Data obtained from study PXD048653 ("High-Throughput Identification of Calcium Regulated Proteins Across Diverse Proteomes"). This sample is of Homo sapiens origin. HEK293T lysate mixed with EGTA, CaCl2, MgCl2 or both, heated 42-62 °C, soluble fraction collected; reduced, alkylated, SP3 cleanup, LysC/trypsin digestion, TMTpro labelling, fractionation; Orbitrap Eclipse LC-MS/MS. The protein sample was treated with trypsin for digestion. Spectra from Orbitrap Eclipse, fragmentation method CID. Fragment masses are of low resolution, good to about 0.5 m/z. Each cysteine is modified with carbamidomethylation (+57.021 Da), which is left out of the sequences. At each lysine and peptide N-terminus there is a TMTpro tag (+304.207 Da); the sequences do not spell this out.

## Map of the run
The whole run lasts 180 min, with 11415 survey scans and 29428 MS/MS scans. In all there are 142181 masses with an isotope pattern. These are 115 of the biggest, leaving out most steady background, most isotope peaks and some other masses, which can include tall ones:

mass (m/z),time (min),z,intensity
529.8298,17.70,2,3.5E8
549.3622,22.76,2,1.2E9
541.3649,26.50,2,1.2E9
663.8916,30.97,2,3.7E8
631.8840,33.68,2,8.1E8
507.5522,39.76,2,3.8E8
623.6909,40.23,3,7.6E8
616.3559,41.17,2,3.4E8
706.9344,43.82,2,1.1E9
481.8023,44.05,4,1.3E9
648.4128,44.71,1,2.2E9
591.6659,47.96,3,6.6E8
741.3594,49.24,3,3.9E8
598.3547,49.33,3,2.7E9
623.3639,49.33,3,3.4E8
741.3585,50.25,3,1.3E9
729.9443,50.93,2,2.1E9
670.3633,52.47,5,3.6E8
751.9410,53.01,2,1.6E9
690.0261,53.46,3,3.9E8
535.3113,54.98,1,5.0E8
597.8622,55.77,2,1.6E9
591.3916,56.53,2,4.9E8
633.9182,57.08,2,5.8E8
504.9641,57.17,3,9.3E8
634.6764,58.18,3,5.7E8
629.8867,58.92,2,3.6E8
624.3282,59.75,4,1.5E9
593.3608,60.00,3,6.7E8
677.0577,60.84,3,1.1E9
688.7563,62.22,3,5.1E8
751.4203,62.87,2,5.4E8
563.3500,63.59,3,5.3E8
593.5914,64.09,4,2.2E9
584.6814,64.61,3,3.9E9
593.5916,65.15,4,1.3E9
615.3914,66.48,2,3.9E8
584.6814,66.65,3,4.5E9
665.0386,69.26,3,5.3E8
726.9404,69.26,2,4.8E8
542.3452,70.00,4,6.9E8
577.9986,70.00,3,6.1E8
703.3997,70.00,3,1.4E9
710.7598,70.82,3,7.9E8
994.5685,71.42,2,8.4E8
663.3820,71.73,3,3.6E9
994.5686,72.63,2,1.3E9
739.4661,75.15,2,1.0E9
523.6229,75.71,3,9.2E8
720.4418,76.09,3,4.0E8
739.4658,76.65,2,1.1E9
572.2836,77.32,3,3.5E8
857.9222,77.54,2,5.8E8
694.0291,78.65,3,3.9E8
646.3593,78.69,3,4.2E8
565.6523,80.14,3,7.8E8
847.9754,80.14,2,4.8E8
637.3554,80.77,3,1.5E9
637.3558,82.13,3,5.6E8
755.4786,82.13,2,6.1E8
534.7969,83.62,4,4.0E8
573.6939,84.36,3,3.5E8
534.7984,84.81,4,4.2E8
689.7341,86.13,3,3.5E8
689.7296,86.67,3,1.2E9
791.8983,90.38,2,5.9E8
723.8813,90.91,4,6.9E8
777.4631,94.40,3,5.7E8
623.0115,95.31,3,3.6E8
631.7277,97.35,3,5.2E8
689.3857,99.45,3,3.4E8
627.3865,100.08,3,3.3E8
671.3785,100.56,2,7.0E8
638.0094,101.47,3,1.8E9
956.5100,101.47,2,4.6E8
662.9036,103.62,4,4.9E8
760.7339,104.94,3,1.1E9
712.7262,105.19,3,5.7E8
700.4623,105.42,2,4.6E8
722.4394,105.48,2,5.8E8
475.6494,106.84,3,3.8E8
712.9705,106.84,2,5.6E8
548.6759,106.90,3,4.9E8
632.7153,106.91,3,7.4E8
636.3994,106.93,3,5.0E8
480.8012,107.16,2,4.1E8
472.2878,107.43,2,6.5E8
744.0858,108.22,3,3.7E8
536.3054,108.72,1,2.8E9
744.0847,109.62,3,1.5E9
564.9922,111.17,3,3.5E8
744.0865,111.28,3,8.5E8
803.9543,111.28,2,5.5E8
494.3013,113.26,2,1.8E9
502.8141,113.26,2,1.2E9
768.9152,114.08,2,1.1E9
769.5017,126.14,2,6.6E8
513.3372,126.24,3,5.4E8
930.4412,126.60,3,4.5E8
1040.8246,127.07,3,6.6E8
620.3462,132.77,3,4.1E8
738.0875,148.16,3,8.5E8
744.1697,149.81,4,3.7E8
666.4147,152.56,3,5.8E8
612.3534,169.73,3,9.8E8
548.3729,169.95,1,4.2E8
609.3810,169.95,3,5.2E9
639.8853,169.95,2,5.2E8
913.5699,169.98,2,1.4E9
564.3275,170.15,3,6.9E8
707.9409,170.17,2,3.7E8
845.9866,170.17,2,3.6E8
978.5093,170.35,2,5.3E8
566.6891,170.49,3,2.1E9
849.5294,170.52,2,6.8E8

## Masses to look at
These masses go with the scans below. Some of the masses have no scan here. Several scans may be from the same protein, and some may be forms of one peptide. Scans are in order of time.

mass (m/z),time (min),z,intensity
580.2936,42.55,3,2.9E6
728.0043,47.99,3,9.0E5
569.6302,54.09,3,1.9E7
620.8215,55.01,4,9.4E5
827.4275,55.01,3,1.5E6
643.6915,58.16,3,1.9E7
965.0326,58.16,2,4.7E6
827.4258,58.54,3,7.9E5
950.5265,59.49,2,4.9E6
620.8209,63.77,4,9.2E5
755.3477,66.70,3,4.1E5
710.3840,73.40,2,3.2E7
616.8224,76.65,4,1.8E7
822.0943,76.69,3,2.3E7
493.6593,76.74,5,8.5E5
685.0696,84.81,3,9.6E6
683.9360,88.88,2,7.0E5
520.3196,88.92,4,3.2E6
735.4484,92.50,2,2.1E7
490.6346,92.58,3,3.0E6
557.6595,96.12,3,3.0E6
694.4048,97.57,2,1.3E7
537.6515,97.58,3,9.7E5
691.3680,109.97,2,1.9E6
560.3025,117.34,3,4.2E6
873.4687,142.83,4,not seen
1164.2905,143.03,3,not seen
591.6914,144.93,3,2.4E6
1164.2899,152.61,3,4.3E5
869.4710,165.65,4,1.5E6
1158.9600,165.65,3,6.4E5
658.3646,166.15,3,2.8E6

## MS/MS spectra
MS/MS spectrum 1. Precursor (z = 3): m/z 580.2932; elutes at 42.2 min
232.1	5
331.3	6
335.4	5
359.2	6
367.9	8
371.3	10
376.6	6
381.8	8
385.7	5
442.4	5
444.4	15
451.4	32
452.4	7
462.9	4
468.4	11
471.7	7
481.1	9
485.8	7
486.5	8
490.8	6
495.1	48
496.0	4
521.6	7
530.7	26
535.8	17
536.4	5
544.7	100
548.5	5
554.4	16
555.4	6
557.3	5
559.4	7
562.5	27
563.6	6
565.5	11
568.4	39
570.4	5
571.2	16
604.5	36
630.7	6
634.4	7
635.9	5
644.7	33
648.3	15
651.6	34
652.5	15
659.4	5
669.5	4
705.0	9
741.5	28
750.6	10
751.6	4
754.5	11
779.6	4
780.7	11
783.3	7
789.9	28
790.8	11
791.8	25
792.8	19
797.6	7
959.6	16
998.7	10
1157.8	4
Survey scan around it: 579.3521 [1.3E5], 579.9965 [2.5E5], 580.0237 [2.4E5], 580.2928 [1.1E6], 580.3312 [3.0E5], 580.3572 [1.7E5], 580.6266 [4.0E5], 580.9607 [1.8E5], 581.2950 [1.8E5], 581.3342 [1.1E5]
Peak identities:
* 331.3 = y3
* 371.3 = y6(2+)
* 444.4 = y4
* 468.4 = b1
* 554.4 = a2
* 559.4 = b6-H2O(2+)
* 565.5 = b2-NH3
* 568.4 = b6(2+)
* 570.4 = y9-H2O(2+)
* 604.5 = y5
* 648.3 = b7(2+)
* 651.6 = a3
* 705.0 = b8(2+)
* 741.5 = y6
* 754.5 = b9(2+)
* 780.7 = b4
* 959.6 = y7
* 998.7 = b5
* 1157.8 = y9
Possible identities:
1) YNPTW(+31.99)HCIVGR [0.90]
Protein: Dynein light chain 2, cytoplasmic (DYNLL2, Q96FJ2) (or a close relative)

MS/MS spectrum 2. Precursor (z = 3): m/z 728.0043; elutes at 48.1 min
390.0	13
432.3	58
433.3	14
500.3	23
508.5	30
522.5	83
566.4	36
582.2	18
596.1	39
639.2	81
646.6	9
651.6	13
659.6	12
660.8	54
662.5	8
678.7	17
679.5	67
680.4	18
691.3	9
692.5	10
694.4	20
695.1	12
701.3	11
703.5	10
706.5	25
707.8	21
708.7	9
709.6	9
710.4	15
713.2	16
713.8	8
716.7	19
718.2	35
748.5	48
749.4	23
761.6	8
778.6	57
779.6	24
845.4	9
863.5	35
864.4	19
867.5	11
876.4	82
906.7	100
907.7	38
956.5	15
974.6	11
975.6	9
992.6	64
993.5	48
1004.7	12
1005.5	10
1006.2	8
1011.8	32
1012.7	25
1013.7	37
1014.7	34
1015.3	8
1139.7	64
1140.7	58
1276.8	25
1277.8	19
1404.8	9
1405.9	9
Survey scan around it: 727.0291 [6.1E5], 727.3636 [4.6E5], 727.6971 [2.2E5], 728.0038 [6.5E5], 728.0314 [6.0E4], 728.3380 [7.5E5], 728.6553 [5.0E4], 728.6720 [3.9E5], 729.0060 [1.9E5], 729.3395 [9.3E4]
Peak identities:
* 432.3 = y3 or y7(2+)
* 522.5 = b6(2+)
* 566.4 = b2
* 596.1 = b7(2+)
* 639.2 = y10(2+)
* 651.6 = a3 or b8-H2O(2+)
* 660.8 = b8(2+)
* 662.5 = b3-NH3
* 679.5 = b3
* 680.4 = b3 13C
* 718.2 = b9(2+)
* 748.5 = y6
* 749.4 = y6 13C
* 761.6 = b10(2+)
* 778.6 = b4
* 779.6 = b4 13C
* 863.5 = y7
* 864.4 = y7 13C
* 906.7 = b5
* 907.7 = b5 13C
* 992.6 = y8
* 993.5 = y8 13C
* 1004.7 = b14(2+)
* 1139.7 = y9
* 1140.7 = y9 13C
* 1276.8 = y10
* 1277.8 = y10 13C
* 1404.8 = y11
* 1405.9 = y11 13C
Possible identities:
1) TCIVQHFEDSNDCPR [0.99]
Protein: Polycomb group RING finger protein 5 (PCGF5, Q86SE9)

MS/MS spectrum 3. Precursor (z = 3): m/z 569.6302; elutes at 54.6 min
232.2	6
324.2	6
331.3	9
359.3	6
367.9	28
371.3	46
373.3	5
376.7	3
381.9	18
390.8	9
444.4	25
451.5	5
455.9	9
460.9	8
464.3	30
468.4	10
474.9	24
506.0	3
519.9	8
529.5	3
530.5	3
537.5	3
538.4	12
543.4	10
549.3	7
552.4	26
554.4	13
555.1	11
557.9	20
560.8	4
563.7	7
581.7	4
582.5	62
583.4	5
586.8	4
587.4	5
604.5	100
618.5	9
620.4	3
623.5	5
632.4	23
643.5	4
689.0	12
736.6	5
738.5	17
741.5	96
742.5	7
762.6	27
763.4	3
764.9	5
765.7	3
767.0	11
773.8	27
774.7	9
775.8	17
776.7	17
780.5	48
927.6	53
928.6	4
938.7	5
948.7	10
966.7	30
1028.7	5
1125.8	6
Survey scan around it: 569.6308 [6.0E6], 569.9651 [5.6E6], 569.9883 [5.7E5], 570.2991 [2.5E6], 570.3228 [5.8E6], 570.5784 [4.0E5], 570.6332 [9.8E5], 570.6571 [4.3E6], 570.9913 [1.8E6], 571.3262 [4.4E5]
Against scan 1, the neutral mass is about 31.99 Da lighter. Shared peaks include that scan's b1, b4, y3, y4, y5, y6 and y6(2+). Shifted by that mass, divided by the ion's charge: that scan's b5 to 966.7, b6(2+) to 552.4, b7(2+) to 632.4, b8(2+) to 689.0, b9(2+) to 738.5.
Peak identities:
* 232.2 = y2
* 331.3 = y3
* 371.3 = y6(2+)
* 444.4 = y4
* 464.3 = y7(2+)
* 468.4 = b1
* 474.9 = b5-H2O(2+)
* 506.0 = y8-H2O(2+)
* 543.4 = b6-H2O(2+)
* 552.4 = b6(2+)
* 554.4 = a2 or y9-H2O(2+)
* 582.5 = b2
* 583.4 = b2 13C
* 587.4 = y5-NH3
* 604.5 = y5
* 620.4 = y10(2+)
* 623.5 = b7-H2O(2+)
* 632.4 = b7(2+)
* 689.0 = b8(2+)
* 738.5 = b9(2+)
* 741.5 = y6
* 742.5 = y6 13C
* 762.6 = b4-H2O
* 763.4 = b4-H2O 13C
* 767.0 = b10(2+)
* 780.5 = b4
* 927.6 = y7
* 928.6 = y7 13C
* 966.7 = b5
* 1028.7 = y8
* 1125.8 = y9
Possible identities:
1) YNPTWHCIVGR [0.99]
Protein: Dynein light chain 2, cytoplasmic (DYNLL2, Q96FJ2) (or a close relative)

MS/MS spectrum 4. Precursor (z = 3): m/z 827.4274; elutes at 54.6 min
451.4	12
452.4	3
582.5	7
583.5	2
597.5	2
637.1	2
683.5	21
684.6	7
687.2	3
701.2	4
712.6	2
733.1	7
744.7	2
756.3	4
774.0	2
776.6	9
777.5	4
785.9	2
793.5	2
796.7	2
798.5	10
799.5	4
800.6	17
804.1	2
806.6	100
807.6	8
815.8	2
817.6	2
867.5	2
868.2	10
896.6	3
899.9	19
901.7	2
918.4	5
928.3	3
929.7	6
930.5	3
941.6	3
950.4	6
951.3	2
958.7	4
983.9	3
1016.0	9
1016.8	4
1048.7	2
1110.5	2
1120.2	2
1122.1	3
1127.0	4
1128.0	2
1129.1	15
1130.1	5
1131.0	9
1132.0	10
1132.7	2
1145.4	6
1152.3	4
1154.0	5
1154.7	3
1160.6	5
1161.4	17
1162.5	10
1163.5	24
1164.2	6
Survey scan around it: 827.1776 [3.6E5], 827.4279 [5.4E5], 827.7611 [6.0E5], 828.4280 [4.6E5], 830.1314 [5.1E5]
Peak identities:
* 451.4 = y1
* 452.4 = y1 13C
* 582.5 = y2
* 583.5 = y2 13C
* 683.5 = y3
* 684.6 = y3 13C
* 776.6 = b12(2+)
* 798.5 = y4
* 799.5 = y4 13C
* 868.2 = y13(2+)
* 899.9 = b14(2+)
* 929.7 = y5
* 930.5 = y5 13C
* 958.7 = b6
Possible identities:
1) GRPMVISSGM(+15.99)QSMDTMK [0.85]
2) GRPM(+15.99)VISSGMQSMDTMK [0.10]
Protein: N-acetylneuraminate-9-phosphate synthase (NANS, Q9NR45)

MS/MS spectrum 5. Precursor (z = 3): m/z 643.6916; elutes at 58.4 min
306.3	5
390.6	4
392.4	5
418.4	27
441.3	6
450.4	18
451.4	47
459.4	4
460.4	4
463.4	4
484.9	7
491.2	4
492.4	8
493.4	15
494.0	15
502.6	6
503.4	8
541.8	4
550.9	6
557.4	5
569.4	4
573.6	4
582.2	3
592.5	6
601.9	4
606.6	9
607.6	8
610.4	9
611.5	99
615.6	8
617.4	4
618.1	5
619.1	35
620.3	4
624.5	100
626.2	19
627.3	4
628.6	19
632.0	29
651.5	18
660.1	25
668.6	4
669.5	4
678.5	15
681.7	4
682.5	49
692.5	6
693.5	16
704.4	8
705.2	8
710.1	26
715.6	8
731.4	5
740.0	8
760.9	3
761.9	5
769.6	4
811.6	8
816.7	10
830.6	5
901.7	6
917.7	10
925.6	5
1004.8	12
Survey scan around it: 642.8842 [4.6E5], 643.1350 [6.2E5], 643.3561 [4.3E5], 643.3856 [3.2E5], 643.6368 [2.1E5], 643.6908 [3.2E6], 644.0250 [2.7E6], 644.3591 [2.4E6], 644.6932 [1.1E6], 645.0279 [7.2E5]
Peak identities:
* 418.4 = b1
* 450.4 = b6-H2O(2+)
* 451.4 = y1
* 459.4 = b6(2+)
* 494.0 = b7-H2O(2+)
* 611.5 = y2
* 624.5 = b9(2+)
* 628.6 = b3
* 651.5 = y9(2+)
* 660.1 = b10(2+)
* 682.5 = y3
* 715.6 = b4
* 740.0 = b11(2+)
* 811.6 = y4
* 816.7 = b5
* 917.7 = b6
* 925.6 = y5
* 1004.8 = b7
Possible identities:
1) LPLSTTSNEACK [0.99]
Protein: Tetratricopeptide repeat protein 38 (TTC38, Q5R3I4)

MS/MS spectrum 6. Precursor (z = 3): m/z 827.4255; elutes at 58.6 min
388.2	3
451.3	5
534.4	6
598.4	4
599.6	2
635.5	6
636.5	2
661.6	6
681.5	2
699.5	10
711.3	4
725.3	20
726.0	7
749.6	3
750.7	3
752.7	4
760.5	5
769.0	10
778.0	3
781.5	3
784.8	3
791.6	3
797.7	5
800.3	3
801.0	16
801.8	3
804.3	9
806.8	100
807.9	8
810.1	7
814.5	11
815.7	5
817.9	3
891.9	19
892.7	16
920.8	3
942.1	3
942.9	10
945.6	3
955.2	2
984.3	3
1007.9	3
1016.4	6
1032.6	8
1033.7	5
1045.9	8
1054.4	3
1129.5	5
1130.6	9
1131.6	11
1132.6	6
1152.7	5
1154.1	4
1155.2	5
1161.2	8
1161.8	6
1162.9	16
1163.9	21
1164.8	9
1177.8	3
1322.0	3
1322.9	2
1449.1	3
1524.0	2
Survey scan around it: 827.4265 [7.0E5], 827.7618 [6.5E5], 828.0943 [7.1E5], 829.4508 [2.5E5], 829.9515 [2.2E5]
Peak identities:
* 451.3 = y1
* 681.5 = y3-H2O
* 699.5 = y3
* 725.3 = b11(2+)
* 814.5 = y4
* 815.7 = y4 13C
* 891.9 = b14(2+)
* 942.1 = b15(2+)
* 945.6 = y5
* 1032.6 = y6
* 1033.7 = y6 13C
Possible identities:
1) GRPMVISSGMQSMDTM(+15.99)K [0.99]
Protein: N-acetylneuraminate-9-phosphate synthase (NANS, Q9NR45)

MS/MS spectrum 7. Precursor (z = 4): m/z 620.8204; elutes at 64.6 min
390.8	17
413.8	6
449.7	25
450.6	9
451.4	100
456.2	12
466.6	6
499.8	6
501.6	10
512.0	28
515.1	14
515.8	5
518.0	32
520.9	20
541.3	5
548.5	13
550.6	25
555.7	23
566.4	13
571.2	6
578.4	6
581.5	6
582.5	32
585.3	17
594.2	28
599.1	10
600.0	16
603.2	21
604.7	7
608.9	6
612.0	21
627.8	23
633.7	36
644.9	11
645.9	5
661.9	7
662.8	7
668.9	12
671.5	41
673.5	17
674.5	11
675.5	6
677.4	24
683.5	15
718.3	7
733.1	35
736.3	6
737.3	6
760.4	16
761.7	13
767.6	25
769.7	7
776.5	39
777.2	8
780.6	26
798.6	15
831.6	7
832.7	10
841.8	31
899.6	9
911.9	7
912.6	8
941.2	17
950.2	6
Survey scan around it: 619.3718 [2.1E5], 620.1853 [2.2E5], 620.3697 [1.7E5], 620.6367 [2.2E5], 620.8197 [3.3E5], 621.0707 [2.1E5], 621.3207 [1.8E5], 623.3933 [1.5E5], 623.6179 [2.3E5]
Same neutral mass as scan 4, at another charge, but 10 min later. Recurring here: that scan's b12(2+), b14(2+), y1, y2, y3 and y4.
Peak identities:
* 451.4 = y1
* 582.5 = y2
* 668.9 = b10(2+)
* 683.5 = y3
* 733.1 = b11(2+)
* 776.5 = b12(2+)
* 798.6 = y4
* 841.8 = b13(2+)
* 899.6 = b14(2+)
* 912.6 = y5-NH3
* 941.2 = b15-H2O(2+)
* 950.2 = b15(2+)
Possible identities:
1) GRPMVISSGM(+15.99)QSMDTMK [0.65]
2) GRPM(+15.99)VISSGMQSMDTMK [0.35]
Protein: N-acetylneuraminate-9-phosphate synthase (NANS, Q9NR45)

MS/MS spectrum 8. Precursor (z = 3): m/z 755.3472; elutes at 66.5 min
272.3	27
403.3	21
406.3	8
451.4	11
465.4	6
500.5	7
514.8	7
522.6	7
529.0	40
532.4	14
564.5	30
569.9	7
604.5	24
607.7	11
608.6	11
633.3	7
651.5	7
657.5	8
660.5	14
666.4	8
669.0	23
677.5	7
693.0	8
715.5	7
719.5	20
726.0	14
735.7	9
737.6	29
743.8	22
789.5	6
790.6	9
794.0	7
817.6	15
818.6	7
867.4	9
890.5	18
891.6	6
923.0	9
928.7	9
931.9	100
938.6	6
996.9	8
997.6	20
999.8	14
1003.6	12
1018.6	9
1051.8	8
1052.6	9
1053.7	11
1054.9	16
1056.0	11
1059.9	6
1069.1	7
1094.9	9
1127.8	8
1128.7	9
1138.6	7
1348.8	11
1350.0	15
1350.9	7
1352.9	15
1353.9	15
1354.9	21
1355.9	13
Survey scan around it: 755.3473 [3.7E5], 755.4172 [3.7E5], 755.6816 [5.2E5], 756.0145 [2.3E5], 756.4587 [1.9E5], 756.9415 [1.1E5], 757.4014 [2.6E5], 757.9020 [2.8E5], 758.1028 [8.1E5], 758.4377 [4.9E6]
Peak identities:
* 272.3 = y2
* 403.3 = y3
* 406.3 = b1
* 529.0 = b7(2+)
* 532.4 = y4
* 564.5 = b8(2+)
* 633.3 = y11(2+)
* 660.5 = y5
* 666.4 = b3
* 669.0 = y12(2+)
* 789.5 = y6
* 794.0 = b12-H2O(2+)
* 890.5 = y7
* 891.6 = y7 13C
* 928.7 = b5
* 996.9 = b15(2+)
* 1127.8 = b8
Possible identities:
1) TPYFDAGASCTEQEMPR [0.99]
Protein: Nectin-2 (NECTIN2, Q92692)

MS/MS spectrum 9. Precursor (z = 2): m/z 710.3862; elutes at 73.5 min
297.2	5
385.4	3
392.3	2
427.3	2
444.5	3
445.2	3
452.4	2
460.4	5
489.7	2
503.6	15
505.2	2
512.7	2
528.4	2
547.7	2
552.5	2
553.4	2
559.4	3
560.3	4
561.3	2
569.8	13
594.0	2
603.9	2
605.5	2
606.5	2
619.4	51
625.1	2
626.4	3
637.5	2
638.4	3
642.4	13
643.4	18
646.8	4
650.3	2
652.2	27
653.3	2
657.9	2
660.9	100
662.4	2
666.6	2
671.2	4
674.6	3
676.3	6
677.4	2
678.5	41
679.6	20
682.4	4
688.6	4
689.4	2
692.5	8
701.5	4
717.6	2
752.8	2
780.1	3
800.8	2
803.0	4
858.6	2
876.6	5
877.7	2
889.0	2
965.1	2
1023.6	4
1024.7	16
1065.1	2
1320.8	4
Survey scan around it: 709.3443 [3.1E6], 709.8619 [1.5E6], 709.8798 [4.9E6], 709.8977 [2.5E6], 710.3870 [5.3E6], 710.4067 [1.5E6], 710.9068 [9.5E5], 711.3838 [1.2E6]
Peak identities: no assignments
Possible identities: not identified

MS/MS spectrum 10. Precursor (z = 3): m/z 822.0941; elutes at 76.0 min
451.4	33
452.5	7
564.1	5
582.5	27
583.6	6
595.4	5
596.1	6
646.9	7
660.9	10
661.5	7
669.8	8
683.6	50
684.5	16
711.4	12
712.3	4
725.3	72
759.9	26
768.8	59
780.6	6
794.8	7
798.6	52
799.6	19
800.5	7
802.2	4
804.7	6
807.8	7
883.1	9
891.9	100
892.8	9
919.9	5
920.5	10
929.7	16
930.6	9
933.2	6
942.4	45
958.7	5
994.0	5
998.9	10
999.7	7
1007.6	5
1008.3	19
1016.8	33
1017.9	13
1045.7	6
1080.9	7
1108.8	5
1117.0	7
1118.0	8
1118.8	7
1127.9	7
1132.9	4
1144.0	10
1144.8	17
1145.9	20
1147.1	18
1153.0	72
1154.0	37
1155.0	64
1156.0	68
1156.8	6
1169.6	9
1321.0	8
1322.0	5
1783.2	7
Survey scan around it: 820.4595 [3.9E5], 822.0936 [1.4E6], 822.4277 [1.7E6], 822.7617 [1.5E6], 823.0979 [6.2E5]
Against scan 6, the neutral mass is about 15.99 Da lighter. Shared peaks include that scan's b11(2+), b14(2+), b15(2+) and y1. Shifted by that mass: scan 6's y3 to 683.6, y4 to 798.6, y5 to 929.7, y6 to 1016.8.
Peak identities:
* 451.4 = y1
* 452.5 = y1 13C
* 582.5 = y2
* 583.6 = y2 13C
* 595.4 = b9(2+)
* 660.9 = b10(2+)
* 683.6 = y3
* 684.5 = y3 13C
* 725.3 = b11(2+)
* 759.9 = b12-H2O(2+) or b12-NH3(2+)
* 768.8 = b12(2+)
* 780.6 = y4-H2O
* 798.6 = y4
* 799.6 = y4 13C
* 891.9 = b14(2+)
* 929.7 = y5
* 930.6 = y5 13C
* 933.2 = b15-H2O(2+)
* 942.4 = b15(2+)
* 958.7 = b6
* 998.9 = b16-H2O(2+)
* 1007.6 = b16(2+)
* 1016.8 = y6
* 1017.9 = y6 13C
* 1045.7 = b7
* 1132.9 = b8
* 1144.8 = y7
* 1321.0 = b10
* 1322.0 = b10 13C
Possible identities:
1) GRPMVISSGMQSMDTMK [0.99]
Protein: N-acetylneuraminate-9-phosphate synthase (NANS, Q9NR45)

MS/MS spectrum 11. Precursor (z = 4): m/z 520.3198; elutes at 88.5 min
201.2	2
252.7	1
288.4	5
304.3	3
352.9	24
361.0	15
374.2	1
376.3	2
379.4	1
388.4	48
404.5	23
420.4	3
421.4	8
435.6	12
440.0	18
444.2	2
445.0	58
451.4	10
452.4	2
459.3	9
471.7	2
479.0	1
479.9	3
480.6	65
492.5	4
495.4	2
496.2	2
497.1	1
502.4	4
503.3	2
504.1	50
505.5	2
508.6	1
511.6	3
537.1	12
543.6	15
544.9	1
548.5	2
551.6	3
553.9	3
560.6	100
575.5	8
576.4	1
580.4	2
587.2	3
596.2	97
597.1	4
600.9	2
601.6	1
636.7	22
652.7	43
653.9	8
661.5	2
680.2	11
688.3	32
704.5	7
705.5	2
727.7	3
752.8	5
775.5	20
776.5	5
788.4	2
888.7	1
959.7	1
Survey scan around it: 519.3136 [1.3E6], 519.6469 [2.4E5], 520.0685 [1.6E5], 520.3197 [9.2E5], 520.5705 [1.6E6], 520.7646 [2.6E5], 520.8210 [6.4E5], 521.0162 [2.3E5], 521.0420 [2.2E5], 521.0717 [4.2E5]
Peak identities:
* 304.3 = y2(2+)
* 352.9 = b4(2+)
* 361.0 = y3(2+)
* 388.4 = b5(2+)
* 404.5 = y4(2+)
* 435.6 = y9(3+)
* 440.0 = y5(2+)
* 445.0 = b6(2+)
* 451.4 = y1
* 452.4 = y1 13C
* 459.3 = y10(3+)
* 480.6 = b7(2+)
* 504.1 = y6(2+)
* 537.1 = b8(2+)
* 551.6 = y7-H2O(2+)
* 560.6 = y7(2+)
* 575.5 = b3
* 576.4 = b3 13C
* 596.2 = y8(2+)
* 636.7 = b10(2+)
* 652.7 = y9(2+)
* 680.2 = b11(2+)
* 688.3 = y10(2+)
* 704.5 = b4
* 705.5 = b4 13C
* 752.8 = y11(2+)
* 775.5 = b5
* 776.5 = b5 13C
* 959.7 = b7
Possible identities:
1) AQAEALALQASLRK [0.99]
Protein: Transforming acidic coiled-coil-containing protein 3 (TACC3, Q9Y6A5)

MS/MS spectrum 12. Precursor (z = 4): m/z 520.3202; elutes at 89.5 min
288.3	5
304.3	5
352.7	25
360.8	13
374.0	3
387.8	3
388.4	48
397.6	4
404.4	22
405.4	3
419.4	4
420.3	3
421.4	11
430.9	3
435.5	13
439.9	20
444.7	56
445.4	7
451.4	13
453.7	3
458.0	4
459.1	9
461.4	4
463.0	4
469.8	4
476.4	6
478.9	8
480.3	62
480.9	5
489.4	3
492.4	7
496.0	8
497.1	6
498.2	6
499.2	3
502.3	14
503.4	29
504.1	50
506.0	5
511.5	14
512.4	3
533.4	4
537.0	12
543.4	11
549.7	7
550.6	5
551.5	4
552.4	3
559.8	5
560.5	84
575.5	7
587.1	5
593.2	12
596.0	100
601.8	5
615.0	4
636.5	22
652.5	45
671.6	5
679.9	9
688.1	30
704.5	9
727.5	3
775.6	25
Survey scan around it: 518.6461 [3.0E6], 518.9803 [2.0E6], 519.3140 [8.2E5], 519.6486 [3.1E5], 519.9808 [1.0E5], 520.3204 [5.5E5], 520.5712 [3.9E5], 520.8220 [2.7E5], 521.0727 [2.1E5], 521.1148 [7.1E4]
Same precursor as scan 11. Shared peaks include scan 11's y3(2+), y4(2+), y5(2+), y7(2+), y8(2+), y9(2+), y9(3+) and y10(2+).
Peak identities:
* 360.8 = y3(2+)
* 388.4 = b5(2+)
* 404.4 = y4(2+)
* 435.5 = y9(3+)
* 439.9 = y5(2+)
* 451.4 = y1
* 476.4 = a2
* 480.3 = b7(2+)
* 502.3 = y11(3+)
* 504.1 = y6(2+) or b2
* 537.0 = b8(2+)
* 560.5 = y7(2+)
* 575.5 = b3
* 596.0 = y8(2+)
* 636.5 = b10(2+)
* 652.5 = y9(2+)
* 679.9 = b11(2+)
* 688.1 = y10(2+)
* 704.5 = b4
* 775.6 = b5
Possible identities:
1) AQAEALALQASLRK [0.99]
Protein: Transforming acidic coiled-coil-containing protein 3 (TACC3, Q9Y6A5)

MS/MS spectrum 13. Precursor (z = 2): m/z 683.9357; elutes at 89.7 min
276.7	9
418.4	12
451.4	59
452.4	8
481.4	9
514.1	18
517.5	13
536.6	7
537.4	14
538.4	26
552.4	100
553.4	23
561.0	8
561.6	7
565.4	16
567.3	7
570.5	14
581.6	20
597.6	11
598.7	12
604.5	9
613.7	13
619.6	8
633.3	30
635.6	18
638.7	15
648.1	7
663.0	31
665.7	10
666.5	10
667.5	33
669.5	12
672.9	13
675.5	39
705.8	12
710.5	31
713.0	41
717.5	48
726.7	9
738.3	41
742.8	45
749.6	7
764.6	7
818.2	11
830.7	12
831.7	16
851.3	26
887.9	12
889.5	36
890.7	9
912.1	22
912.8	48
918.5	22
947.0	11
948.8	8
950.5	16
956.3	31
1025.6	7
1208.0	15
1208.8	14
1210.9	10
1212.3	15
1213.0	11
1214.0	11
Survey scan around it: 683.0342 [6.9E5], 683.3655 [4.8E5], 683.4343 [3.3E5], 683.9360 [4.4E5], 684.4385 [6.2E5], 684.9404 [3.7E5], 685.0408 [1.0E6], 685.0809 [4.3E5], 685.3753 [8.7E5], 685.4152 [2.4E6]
Peak identities: no assignments
Possible identities: no confident match

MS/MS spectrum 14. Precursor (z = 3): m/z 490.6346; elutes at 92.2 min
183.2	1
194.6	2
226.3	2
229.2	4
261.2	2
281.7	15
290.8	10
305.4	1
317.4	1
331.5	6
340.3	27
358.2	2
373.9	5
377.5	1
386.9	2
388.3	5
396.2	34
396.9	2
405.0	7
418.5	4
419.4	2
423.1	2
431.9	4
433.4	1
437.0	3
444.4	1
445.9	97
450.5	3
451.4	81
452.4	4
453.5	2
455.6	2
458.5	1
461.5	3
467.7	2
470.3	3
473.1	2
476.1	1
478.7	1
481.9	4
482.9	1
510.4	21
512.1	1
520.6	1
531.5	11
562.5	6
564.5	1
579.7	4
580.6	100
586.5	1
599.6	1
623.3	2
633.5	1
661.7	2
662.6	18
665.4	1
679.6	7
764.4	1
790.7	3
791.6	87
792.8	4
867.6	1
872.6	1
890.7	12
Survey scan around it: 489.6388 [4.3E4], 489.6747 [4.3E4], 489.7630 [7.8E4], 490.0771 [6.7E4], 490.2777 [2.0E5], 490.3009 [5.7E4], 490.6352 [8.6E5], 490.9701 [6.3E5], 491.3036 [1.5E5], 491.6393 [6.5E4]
Peak identities:
* 290.8 = y2(2+)
* 340.3 = y3(2+)
* 396.2 = b4(2+)
* 405.0 = y4(2+)
* 418.5 = b1
* 437.0 = b5-H2O(2+)
* 445.9 = b5(2+)
* 451.4 = y1
* 452.4 = y1 13C
* 461.5 = y5-H2O(2+)
* 510.4 = b6(2+)
* 531.5 = b2
* 562.5 = y2-H2O
* 580.6 = y2
* 662.6 = b3
* 679.6 = y3
* 791.6 = b4
* 792.8 = b4 13C
* 890.7 = b5
Possible identities:
1) ILMEVEK [0.99]
Protein: Putative RNA-binding protein Luc7-like 1 (LUC7L, Q9NQ29)

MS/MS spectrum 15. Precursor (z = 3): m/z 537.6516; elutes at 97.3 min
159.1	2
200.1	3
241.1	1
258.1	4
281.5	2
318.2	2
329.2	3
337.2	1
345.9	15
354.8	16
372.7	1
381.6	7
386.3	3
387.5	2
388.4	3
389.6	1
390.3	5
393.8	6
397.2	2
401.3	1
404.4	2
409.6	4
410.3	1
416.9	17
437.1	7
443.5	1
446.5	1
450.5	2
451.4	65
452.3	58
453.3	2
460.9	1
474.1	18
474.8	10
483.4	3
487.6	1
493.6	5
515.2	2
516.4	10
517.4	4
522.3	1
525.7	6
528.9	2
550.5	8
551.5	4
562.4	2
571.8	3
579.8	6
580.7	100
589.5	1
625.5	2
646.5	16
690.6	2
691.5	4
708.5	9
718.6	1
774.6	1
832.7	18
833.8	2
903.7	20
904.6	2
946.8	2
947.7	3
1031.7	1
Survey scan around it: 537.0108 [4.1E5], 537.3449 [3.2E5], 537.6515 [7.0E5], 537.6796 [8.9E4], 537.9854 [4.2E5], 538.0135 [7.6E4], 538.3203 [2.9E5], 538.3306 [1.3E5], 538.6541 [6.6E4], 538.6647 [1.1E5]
Peak identities:
* 354.8 = y3(2+)
* 390.3 = y4(2+)
* 416.9 = b4(2+)
* 451.4 = y1
* 483.4 = y5(2+)
* 516.4 = b6(2+)
* 562.4 = y2-H2O
* 580.7 = b7(2+) or y2
* 646.5 = b3
* 691.5 = y3-NH3
* 708.5 = y3
* 832.7 = b4
* 833.8 = b4 13C
* 903.7 = b5
* 904.6 = b5 13C
* 947.7 = y5-H2O
Possible identities:
1) VLEWAQEK [0.99]
Protein: Protein FAM118B (FAM118B, Q9BPY3)

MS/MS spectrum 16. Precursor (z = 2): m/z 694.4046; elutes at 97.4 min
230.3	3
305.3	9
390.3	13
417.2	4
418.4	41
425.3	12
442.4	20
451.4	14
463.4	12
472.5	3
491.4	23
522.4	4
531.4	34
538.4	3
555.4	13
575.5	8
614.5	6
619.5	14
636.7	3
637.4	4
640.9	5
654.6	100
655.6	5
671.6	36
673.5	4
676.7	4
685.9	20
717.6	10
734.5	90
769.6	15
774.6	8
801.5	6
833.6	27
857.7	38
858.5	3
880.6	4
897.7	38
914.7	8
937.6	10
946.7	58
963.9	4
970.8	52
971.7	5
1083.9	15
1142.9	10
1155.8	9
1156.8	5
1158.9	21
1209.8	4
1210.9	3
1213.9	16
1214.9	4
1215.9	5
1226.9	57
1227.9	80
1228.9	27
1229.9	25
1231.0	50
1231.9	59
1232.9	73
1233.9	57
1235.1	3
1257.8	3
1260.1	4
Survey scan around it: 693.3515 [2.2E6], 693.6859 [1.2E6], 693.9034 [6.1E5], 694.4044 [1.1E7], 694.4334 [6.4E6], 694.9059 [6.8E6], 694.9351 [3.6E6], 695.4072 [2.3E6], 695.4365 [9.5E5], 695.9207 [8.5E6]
Peak identities:
* 442.4 = y4
* 463.4 = a1
* 491.4 = b1
* 538.4 = y5-NH3
* 555.4 = y5
* 619.5 = b2
* 654.6 = y6
* 655.6 = y6 13C
* 717.6 = b3-NH3
* 734.5 = b3
* 769.6 = y7
* 833.6 = b4
* 880.6 = y8-NH3
* 897.7 = y8
* 946.7 = b5
* 1142.9 = b7
* 1213.9 = b8
* 1214.9 = b8 13C
Possible identities:
1) WQDVLPVAR [0.99]
Protein: Tetratricopeptide repeat protein 38 (TTC38, Q5R3I4)

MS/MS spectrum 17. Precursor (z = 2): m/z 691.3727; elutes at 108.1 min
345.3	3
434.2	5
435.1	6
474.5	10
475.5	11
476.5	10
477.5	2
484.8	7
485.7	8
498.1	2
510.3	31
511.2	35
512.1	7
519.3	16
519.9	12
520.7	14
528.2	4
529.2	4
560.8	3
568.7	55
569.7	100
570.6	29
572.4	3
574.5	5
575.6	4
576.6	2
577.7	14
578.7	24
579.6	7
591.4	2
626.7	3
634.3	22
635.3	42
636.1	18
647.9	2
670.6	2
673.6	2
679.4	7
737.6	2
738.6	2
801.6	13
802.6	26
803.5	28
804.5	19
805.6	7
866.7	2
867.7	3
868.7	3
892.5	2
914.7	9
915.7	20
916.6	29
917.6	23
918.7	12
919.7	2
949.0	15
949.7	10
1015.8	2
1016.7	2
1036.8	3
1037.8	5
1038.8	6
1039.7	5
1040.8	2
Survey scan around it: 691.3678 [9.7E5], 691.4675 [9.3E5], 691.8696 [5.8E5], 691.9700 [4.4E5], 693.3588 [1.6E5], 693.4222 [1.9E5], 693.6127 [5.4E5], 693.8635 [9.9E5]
Peak identities: no assignments
Possible identities: not identified

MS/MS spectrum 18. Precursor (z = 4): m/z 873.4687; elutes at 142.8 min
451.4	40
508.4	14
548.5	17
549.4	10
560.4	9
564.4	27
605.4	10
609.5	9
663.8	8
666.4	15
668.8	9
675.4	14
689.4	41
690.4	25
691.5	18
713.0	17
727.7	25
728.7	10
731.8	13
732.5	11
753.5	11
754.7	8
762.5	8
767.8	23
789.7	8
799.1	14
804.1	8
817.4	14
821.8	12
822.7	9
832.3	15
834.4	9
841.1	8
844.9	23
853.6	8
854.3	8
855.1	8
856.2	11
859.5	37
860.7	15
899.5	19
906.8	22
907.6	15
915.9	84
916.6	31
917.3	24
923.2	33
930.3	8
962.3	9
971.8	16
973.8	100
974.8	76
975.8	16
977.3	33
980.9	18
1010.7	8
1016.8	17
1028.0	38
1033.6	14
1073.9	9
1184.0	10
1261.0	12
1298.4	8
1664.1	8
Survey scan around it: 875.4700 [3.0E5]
Peak identities:
* 451.4 = y1
* 508.4 = y2
* 609.5 = y3
* 666.4 = y4
* 675.4 = b3
* 753.5 = y5
* 789.7 = b4
* 915.9 = y15(2+)
* 973.8 = b6
* 974.8 = b6 13C
Possible identities:
1) IQENALPMM(+15.99)LAEPPQNLIAQSQSGTGK [0.50]
2) IQENALPM(+15.99)MLAEPPQNLIAQSQSGTGK [0.40]
Protein: ATP-dependent RNA helicase DDX19A (DDX19A, Q9NUU7)

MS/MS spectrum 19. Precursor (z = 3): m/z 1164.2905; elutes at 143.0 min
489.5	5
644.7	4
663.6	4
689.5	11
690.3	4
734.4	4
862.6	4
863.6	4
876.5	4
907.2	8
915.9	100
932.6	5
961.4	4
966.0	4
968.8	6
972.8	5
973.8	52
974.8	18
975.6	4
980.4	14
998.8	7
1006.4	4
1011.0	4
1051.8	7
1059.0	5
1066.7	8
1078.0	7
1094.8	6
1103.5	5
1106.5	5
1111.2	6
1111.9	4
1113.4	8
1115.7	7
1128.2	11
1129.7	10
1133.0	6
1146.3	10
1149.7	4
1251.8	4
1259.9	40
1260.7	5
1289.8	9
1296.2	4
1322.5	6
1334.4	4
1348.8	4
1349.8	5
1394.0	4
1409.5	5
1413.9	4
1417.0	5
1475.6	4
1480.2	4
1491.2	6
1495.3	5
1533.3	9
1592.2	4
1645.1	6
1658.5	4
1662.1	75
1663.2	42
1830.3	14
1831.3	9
Peak identities:
* 915.9 = y15(2+)
* 968.8 = y7
* 973.8 = b6
* 974.8 = b6 13C
* 980.4 = y16(2+)
* 1106.5 = b17(2+)
* 1259.9 = y21(2+)
* 1348.8 = b9
* 1394.0 = y11
* 1645.1 = b12-NH3
* 1662.1 = b12
* 1663.2 = b12 13C
* 1830.3 = y15
* 1831.3 = y15 13C
Possible identities:
1) IQENALPMM(+15.99)LAEPPQNLIAQSQSGTGK [0.30]
2) IQENALPM(+15.99)MLAEPPQNLIAQSQSGTGK [0.30]
Protein: ATP-dependent RNA helicase DDX19A (DDX19A, Q9NUU7), if the peptide is right

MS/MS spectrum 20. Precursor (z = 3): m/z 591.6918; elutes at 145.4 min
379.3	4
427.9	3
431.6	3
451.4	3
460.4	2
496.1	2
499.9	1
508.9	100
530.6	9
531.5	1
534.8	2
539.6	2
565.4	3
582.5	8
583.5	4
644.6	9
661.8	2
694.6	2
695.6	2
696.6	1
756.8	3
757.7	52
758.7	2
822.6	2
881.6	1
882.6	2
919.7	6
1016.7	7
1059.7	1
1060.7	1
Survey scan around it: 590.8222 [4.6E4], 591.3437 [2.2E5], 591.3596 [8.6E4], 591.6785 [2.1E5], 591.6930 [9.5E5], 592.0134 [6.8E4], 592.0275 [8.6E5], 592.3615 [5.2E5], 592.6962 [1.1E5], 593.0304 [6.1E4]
Peak identities:
* 451.4 = y9-H2O(2+)
* 508.9 = y10(2+)
* 565.4 = y11(2+)
* 644.6 = b3
* 757.7 = b4
* 758.7 = b4 13C
* 822.6 = y8
* 919.7 = y9
* 1016.7 = y10
Possible identities:
1) LLLLPPPSASSAFR [0.90]
Protein: Isoform 2 of Phosphoribosyl pyrophosphate synthase-associated protein 1 (PRPSAP1, Q14558-2)

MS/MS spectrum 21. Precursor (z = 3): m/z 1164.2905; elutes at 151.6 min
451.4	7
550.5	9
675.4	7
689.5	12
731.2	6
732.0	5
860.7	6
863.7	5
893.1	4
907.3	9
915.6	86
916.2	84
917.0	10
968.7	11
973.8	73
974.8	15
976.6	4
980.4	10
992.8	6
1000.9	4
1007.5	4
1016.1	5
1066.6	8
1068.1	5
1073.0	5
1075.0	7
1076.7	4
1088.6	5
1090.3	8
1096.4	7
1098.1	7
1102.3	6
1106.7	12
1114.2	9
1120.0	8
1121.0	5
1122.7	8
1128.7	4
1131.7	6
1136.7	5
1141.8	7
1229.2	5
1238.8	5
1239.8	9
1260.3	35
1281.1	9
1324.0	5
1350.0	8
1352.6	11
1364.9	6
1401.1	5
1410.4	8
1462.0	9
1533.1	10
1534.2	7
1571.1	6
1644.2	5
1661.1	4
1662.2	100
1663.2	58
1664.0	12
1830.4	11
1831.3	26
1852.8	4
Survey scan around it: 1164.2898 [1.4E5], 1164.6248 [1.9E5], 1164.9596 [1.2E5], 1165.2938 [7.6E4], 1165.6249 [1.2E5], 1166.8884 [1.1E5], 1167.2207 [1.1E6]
Peak identities:
* 451.4 = y1
* 860.7 = b5
* 863.7 = y6-H2O
* 915.6 = y15(2+)
* 968.7 = y7
* 973.8 = b6
* 974.8 = b6 13C
* 980.4 = y16(2+)
* 992.8 = b15(2+)
* 1281.1 = y10
* 1462.0 = b10
* 1533.1 = b11
* 1534.2 = b11 13C
* 1644.2 = b12-H2O
* 1662.2 = b12
* 1663.2 = b12 13C
* 1830.4 = y15
Possible identities:
1) IQENALPM(+15.99)MLAEPPQNLIAQSQSGTGK [0.50]
2) IQENALPMM(+15.99)LAEPPQNLIAQSQSGTGK [0.40]
Protein: ATP-dependent RNA helicase DDX19A (DDX19A, Q9NUU7)

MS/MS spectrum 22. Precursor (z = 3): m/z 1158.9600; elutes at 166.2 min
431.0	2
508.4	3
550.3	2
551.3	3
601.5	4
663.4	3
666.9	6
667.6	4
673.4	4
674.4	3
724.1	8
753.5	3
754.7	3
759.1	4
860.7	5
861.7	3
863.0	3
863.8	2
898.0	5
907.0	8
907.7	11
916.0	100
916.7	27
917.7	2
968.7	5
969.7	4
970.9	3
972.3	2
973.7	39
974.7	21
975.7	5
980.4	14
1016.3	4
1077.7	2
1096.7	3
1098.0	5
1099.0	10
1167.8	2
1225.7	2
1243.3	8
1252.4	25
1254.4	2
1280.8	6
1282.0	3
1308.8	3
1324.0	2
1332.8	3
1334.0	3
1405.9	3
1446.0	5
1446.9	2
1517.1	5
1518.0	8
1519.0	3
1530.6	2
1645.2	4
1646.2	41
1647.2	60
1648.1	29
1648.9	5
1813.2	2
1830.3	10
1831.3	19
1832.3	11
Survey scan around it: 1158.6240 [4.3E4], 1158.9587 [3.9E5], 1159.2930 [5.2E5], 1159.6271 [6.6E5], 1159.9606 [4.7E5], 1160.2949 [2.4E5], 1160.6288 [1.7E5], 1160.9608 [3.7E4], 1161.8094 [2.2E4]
Peak identities:
* 753.5 = y5
* 754.7 = y12(2+)
* 860.7 = b5
* 861.7 = b5 13C
* 916.0 = y15(2+)
* 968.7 = y7
* 973.7 = b6
* 974.7 = b6 13C
* 980.4 = y16(2+)
* 1096.7 = y8
* 1167.8 = y9
* 1254.4 = b20(2+)
* 1280.8 = y10
* 1282.0 = y10 13C
* 1332.8 = b9
* 1334.0 = b9 13C
* 1446.0 = b10
* 1446.9 = b10 13C
* 1517.1 = b11
* 1646.2 = b12
* 1813.2 = y15-NH3
* 1830.3 = y15
Possible identities:
1) IQENALPMMLAEPPQNLIAQSQSGTGK [0.99]
Protein: ATP-dependent RNA helicase DDX19A (DDX19A, Q9NUU7)

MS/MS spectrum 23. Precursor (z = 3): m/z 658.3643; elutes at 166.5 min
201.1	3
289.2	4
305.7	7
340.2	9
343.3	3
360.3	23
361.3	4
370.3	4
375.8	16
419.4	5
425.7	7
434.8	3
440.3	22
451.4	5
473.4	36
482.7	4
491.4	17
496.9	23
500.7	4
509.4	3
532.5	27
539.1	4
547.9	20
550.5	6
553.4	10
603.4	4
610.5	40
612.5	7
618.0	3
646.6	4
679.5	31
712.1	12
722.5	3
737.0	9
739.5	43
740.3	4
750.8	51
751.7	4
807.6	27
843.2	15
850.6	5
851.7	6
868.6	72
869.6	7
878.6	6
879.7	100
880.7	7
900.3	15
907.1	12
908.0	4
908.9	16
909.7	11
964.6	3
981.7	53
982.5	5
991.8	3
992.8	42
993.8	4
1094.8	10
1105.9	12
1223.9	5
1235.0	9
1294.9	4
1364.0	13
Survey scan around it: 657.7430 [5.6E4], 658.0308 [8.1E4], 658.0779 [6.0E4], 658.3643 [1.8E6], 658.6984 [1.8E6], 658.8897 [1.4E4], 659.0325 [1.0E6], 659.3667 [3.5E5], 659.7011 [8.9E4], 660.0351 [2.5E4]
Peak identities:
* 305.7 = y5(2+)
* 343.3 = y3-NH3
* 360.3 = y3
* 361.3 = y3 13C
* 370.3 = y6(2+)
* 375.8 = b4(2+)
* 419.4 = b1
* 434.8 = y7(2+)
* 473.4 = y4
* 491.4 = y8(2+)
* 496.9 = b6(2+)
* 532.5 = b2
* 547.9 = y9(2+)
* 553.4 = b7(2+)
* 610.5 = y5
* 612.5 = y10(2+)
* 618.0 = b8(2+)
* 679.5 = b3
* 722.5 = y6-NH3
* 739.5 = y6
* 740.3 = y6 13C
* 750.8 = b10(2+)
* 807.6 = b11(2+)
* 843.2 = b12(2+)
* 850.6 = y7-H2O
* 868.6 = y7
* 869.6 = y7 13C
* 879.7 = b5
* 880.7 = b5 13C
* 900.3 = b13(2+)
* 981.7 = y8
* 982.5 = y8 13C
* 992.8 = b6
* 993.8 = b6 13C
* 1094.8 = y9
* 1105.9 = b7
* 1223.9 = y10
* 1235.0 = b8
* 1294.9 = y11
* 1364.0 = b9
Possible identities:
1) NLFAEIIEEHLANR [0.99]
Protein: Histone PARylation factor 1 (HPF1, Q9NWY4)

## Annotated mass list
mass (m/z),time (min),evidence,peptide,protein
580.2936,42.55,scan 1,YNPTW(+31.99)HCIVGR,DYNLL2 (or a close relative)
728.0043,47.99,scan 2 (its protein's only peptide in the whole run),TCIVQHFEDSNDCPR,PCGF5 (rests on one peptide)
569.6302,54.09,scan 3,YNPTWHCIVGR,DYNLL2 (or a close relative)
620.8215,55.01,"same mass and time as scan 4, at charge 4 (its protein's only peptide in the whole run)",GRPMVISSGM(+15.99)QSMDTMK (site uncertain),NANS (rests on one peptide)
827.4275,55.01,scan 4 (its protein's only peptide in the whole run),GRPMVISSGM(+15.99)QSMDTMK (site uncertain),NANS (rests on one peptide)
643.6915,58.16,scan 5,LPLSTTSNEACK,TTC38
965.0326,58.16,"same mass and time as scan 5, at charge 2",LPLSTTSNEACK,TTC38
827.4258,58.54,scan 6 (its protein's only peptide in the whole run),GRPMVISSGMQSMDTM(+15.99)K,NANS (rests on one peptide)
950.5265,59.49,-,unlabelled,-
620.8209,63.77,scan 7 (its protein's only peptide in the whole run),GRPMVISSGM(+15.99)QSMDTMK (site uncertain),NANS (rests on one peptide)
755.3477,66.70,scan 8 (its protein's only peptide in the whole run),TPYFDAGASCTEQEMPR,NECTIN2 (rests on one peptide)
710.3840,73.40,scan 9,unlabelled,-
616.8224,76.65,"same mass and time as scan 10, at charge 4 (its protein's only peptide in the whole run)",GRPMVISSGMQSMDTMK,NANS (rests on one peptide)
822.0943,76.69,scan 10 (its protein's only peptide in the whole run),GRPMVISSGMQSMDTMK,NANS (rests on one peptide)
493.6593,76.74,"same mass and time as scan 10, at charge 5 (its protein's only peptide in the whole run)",GRPMVISSGMQSMDTMK,NANS (rests on one peptide)
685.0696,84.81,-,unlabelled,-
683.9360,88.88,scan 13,unlabelled,-
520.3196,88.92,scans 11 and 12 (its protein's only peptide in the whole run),AQAEALALQASLRK,TACC3 (rests on one peptide)
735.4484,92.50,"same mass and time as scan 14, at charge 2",ILMEVEK,LUC7L
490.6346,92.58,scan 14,ILMEVEK,LUC7L
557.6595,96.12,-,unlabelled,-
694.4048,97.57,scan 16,WQDVLPVAR,TTC38
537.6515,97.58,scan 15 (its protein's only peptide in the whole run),VLEWAQEK,FAM118B (rests on one peptide)
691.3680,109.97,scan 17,unlabelled,-
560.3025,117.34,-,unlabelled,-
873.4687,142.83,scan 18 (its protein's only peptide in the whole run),IQENALPMM(+15.99)LAEPPQNLIAQSQSGTGK (site uncertain),DDX19A (rests on one peptide)
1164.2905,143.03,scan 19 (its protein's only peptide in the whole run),IQENALPMM(+15.99)LAEPPQNLIAQSQSGTGK (only a guess),"DDX19A, if the peptide is right (rests on one peptide)"
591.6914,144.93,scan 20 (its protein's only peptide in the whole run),LLLLPPPSASSAFR,PRPSAP1 (rests on one peptide)
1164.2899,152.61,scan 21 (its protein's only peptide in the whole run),IQENALPM(+15.99)MLAEPPQNLIAQSQSGTGK (site uncertain),DDX19A (rests on one peptide)
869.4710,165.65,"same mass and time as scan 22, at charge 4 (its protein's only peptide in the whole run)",IQENALPMMLAEPPQNLIAQSQSGTGK,DDX19A (rests on one peptide)
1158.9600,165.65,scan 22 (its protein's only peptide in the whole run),IQENALPMMLAEPPQNLIAQSQSGTGK,DDX19A (rests on one peptide)
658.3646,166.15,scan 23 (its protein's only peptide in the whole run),NLFAEIIEEHLANR,HPF1 (rests on one peptide)

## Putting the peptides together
- Scans 5 and 16: 2 peptides of Tetratricopeptide repeat protein 38 (TTC38, Q5R3I4). These scans cover residues 18-29 and 313-321 of its 469 residues.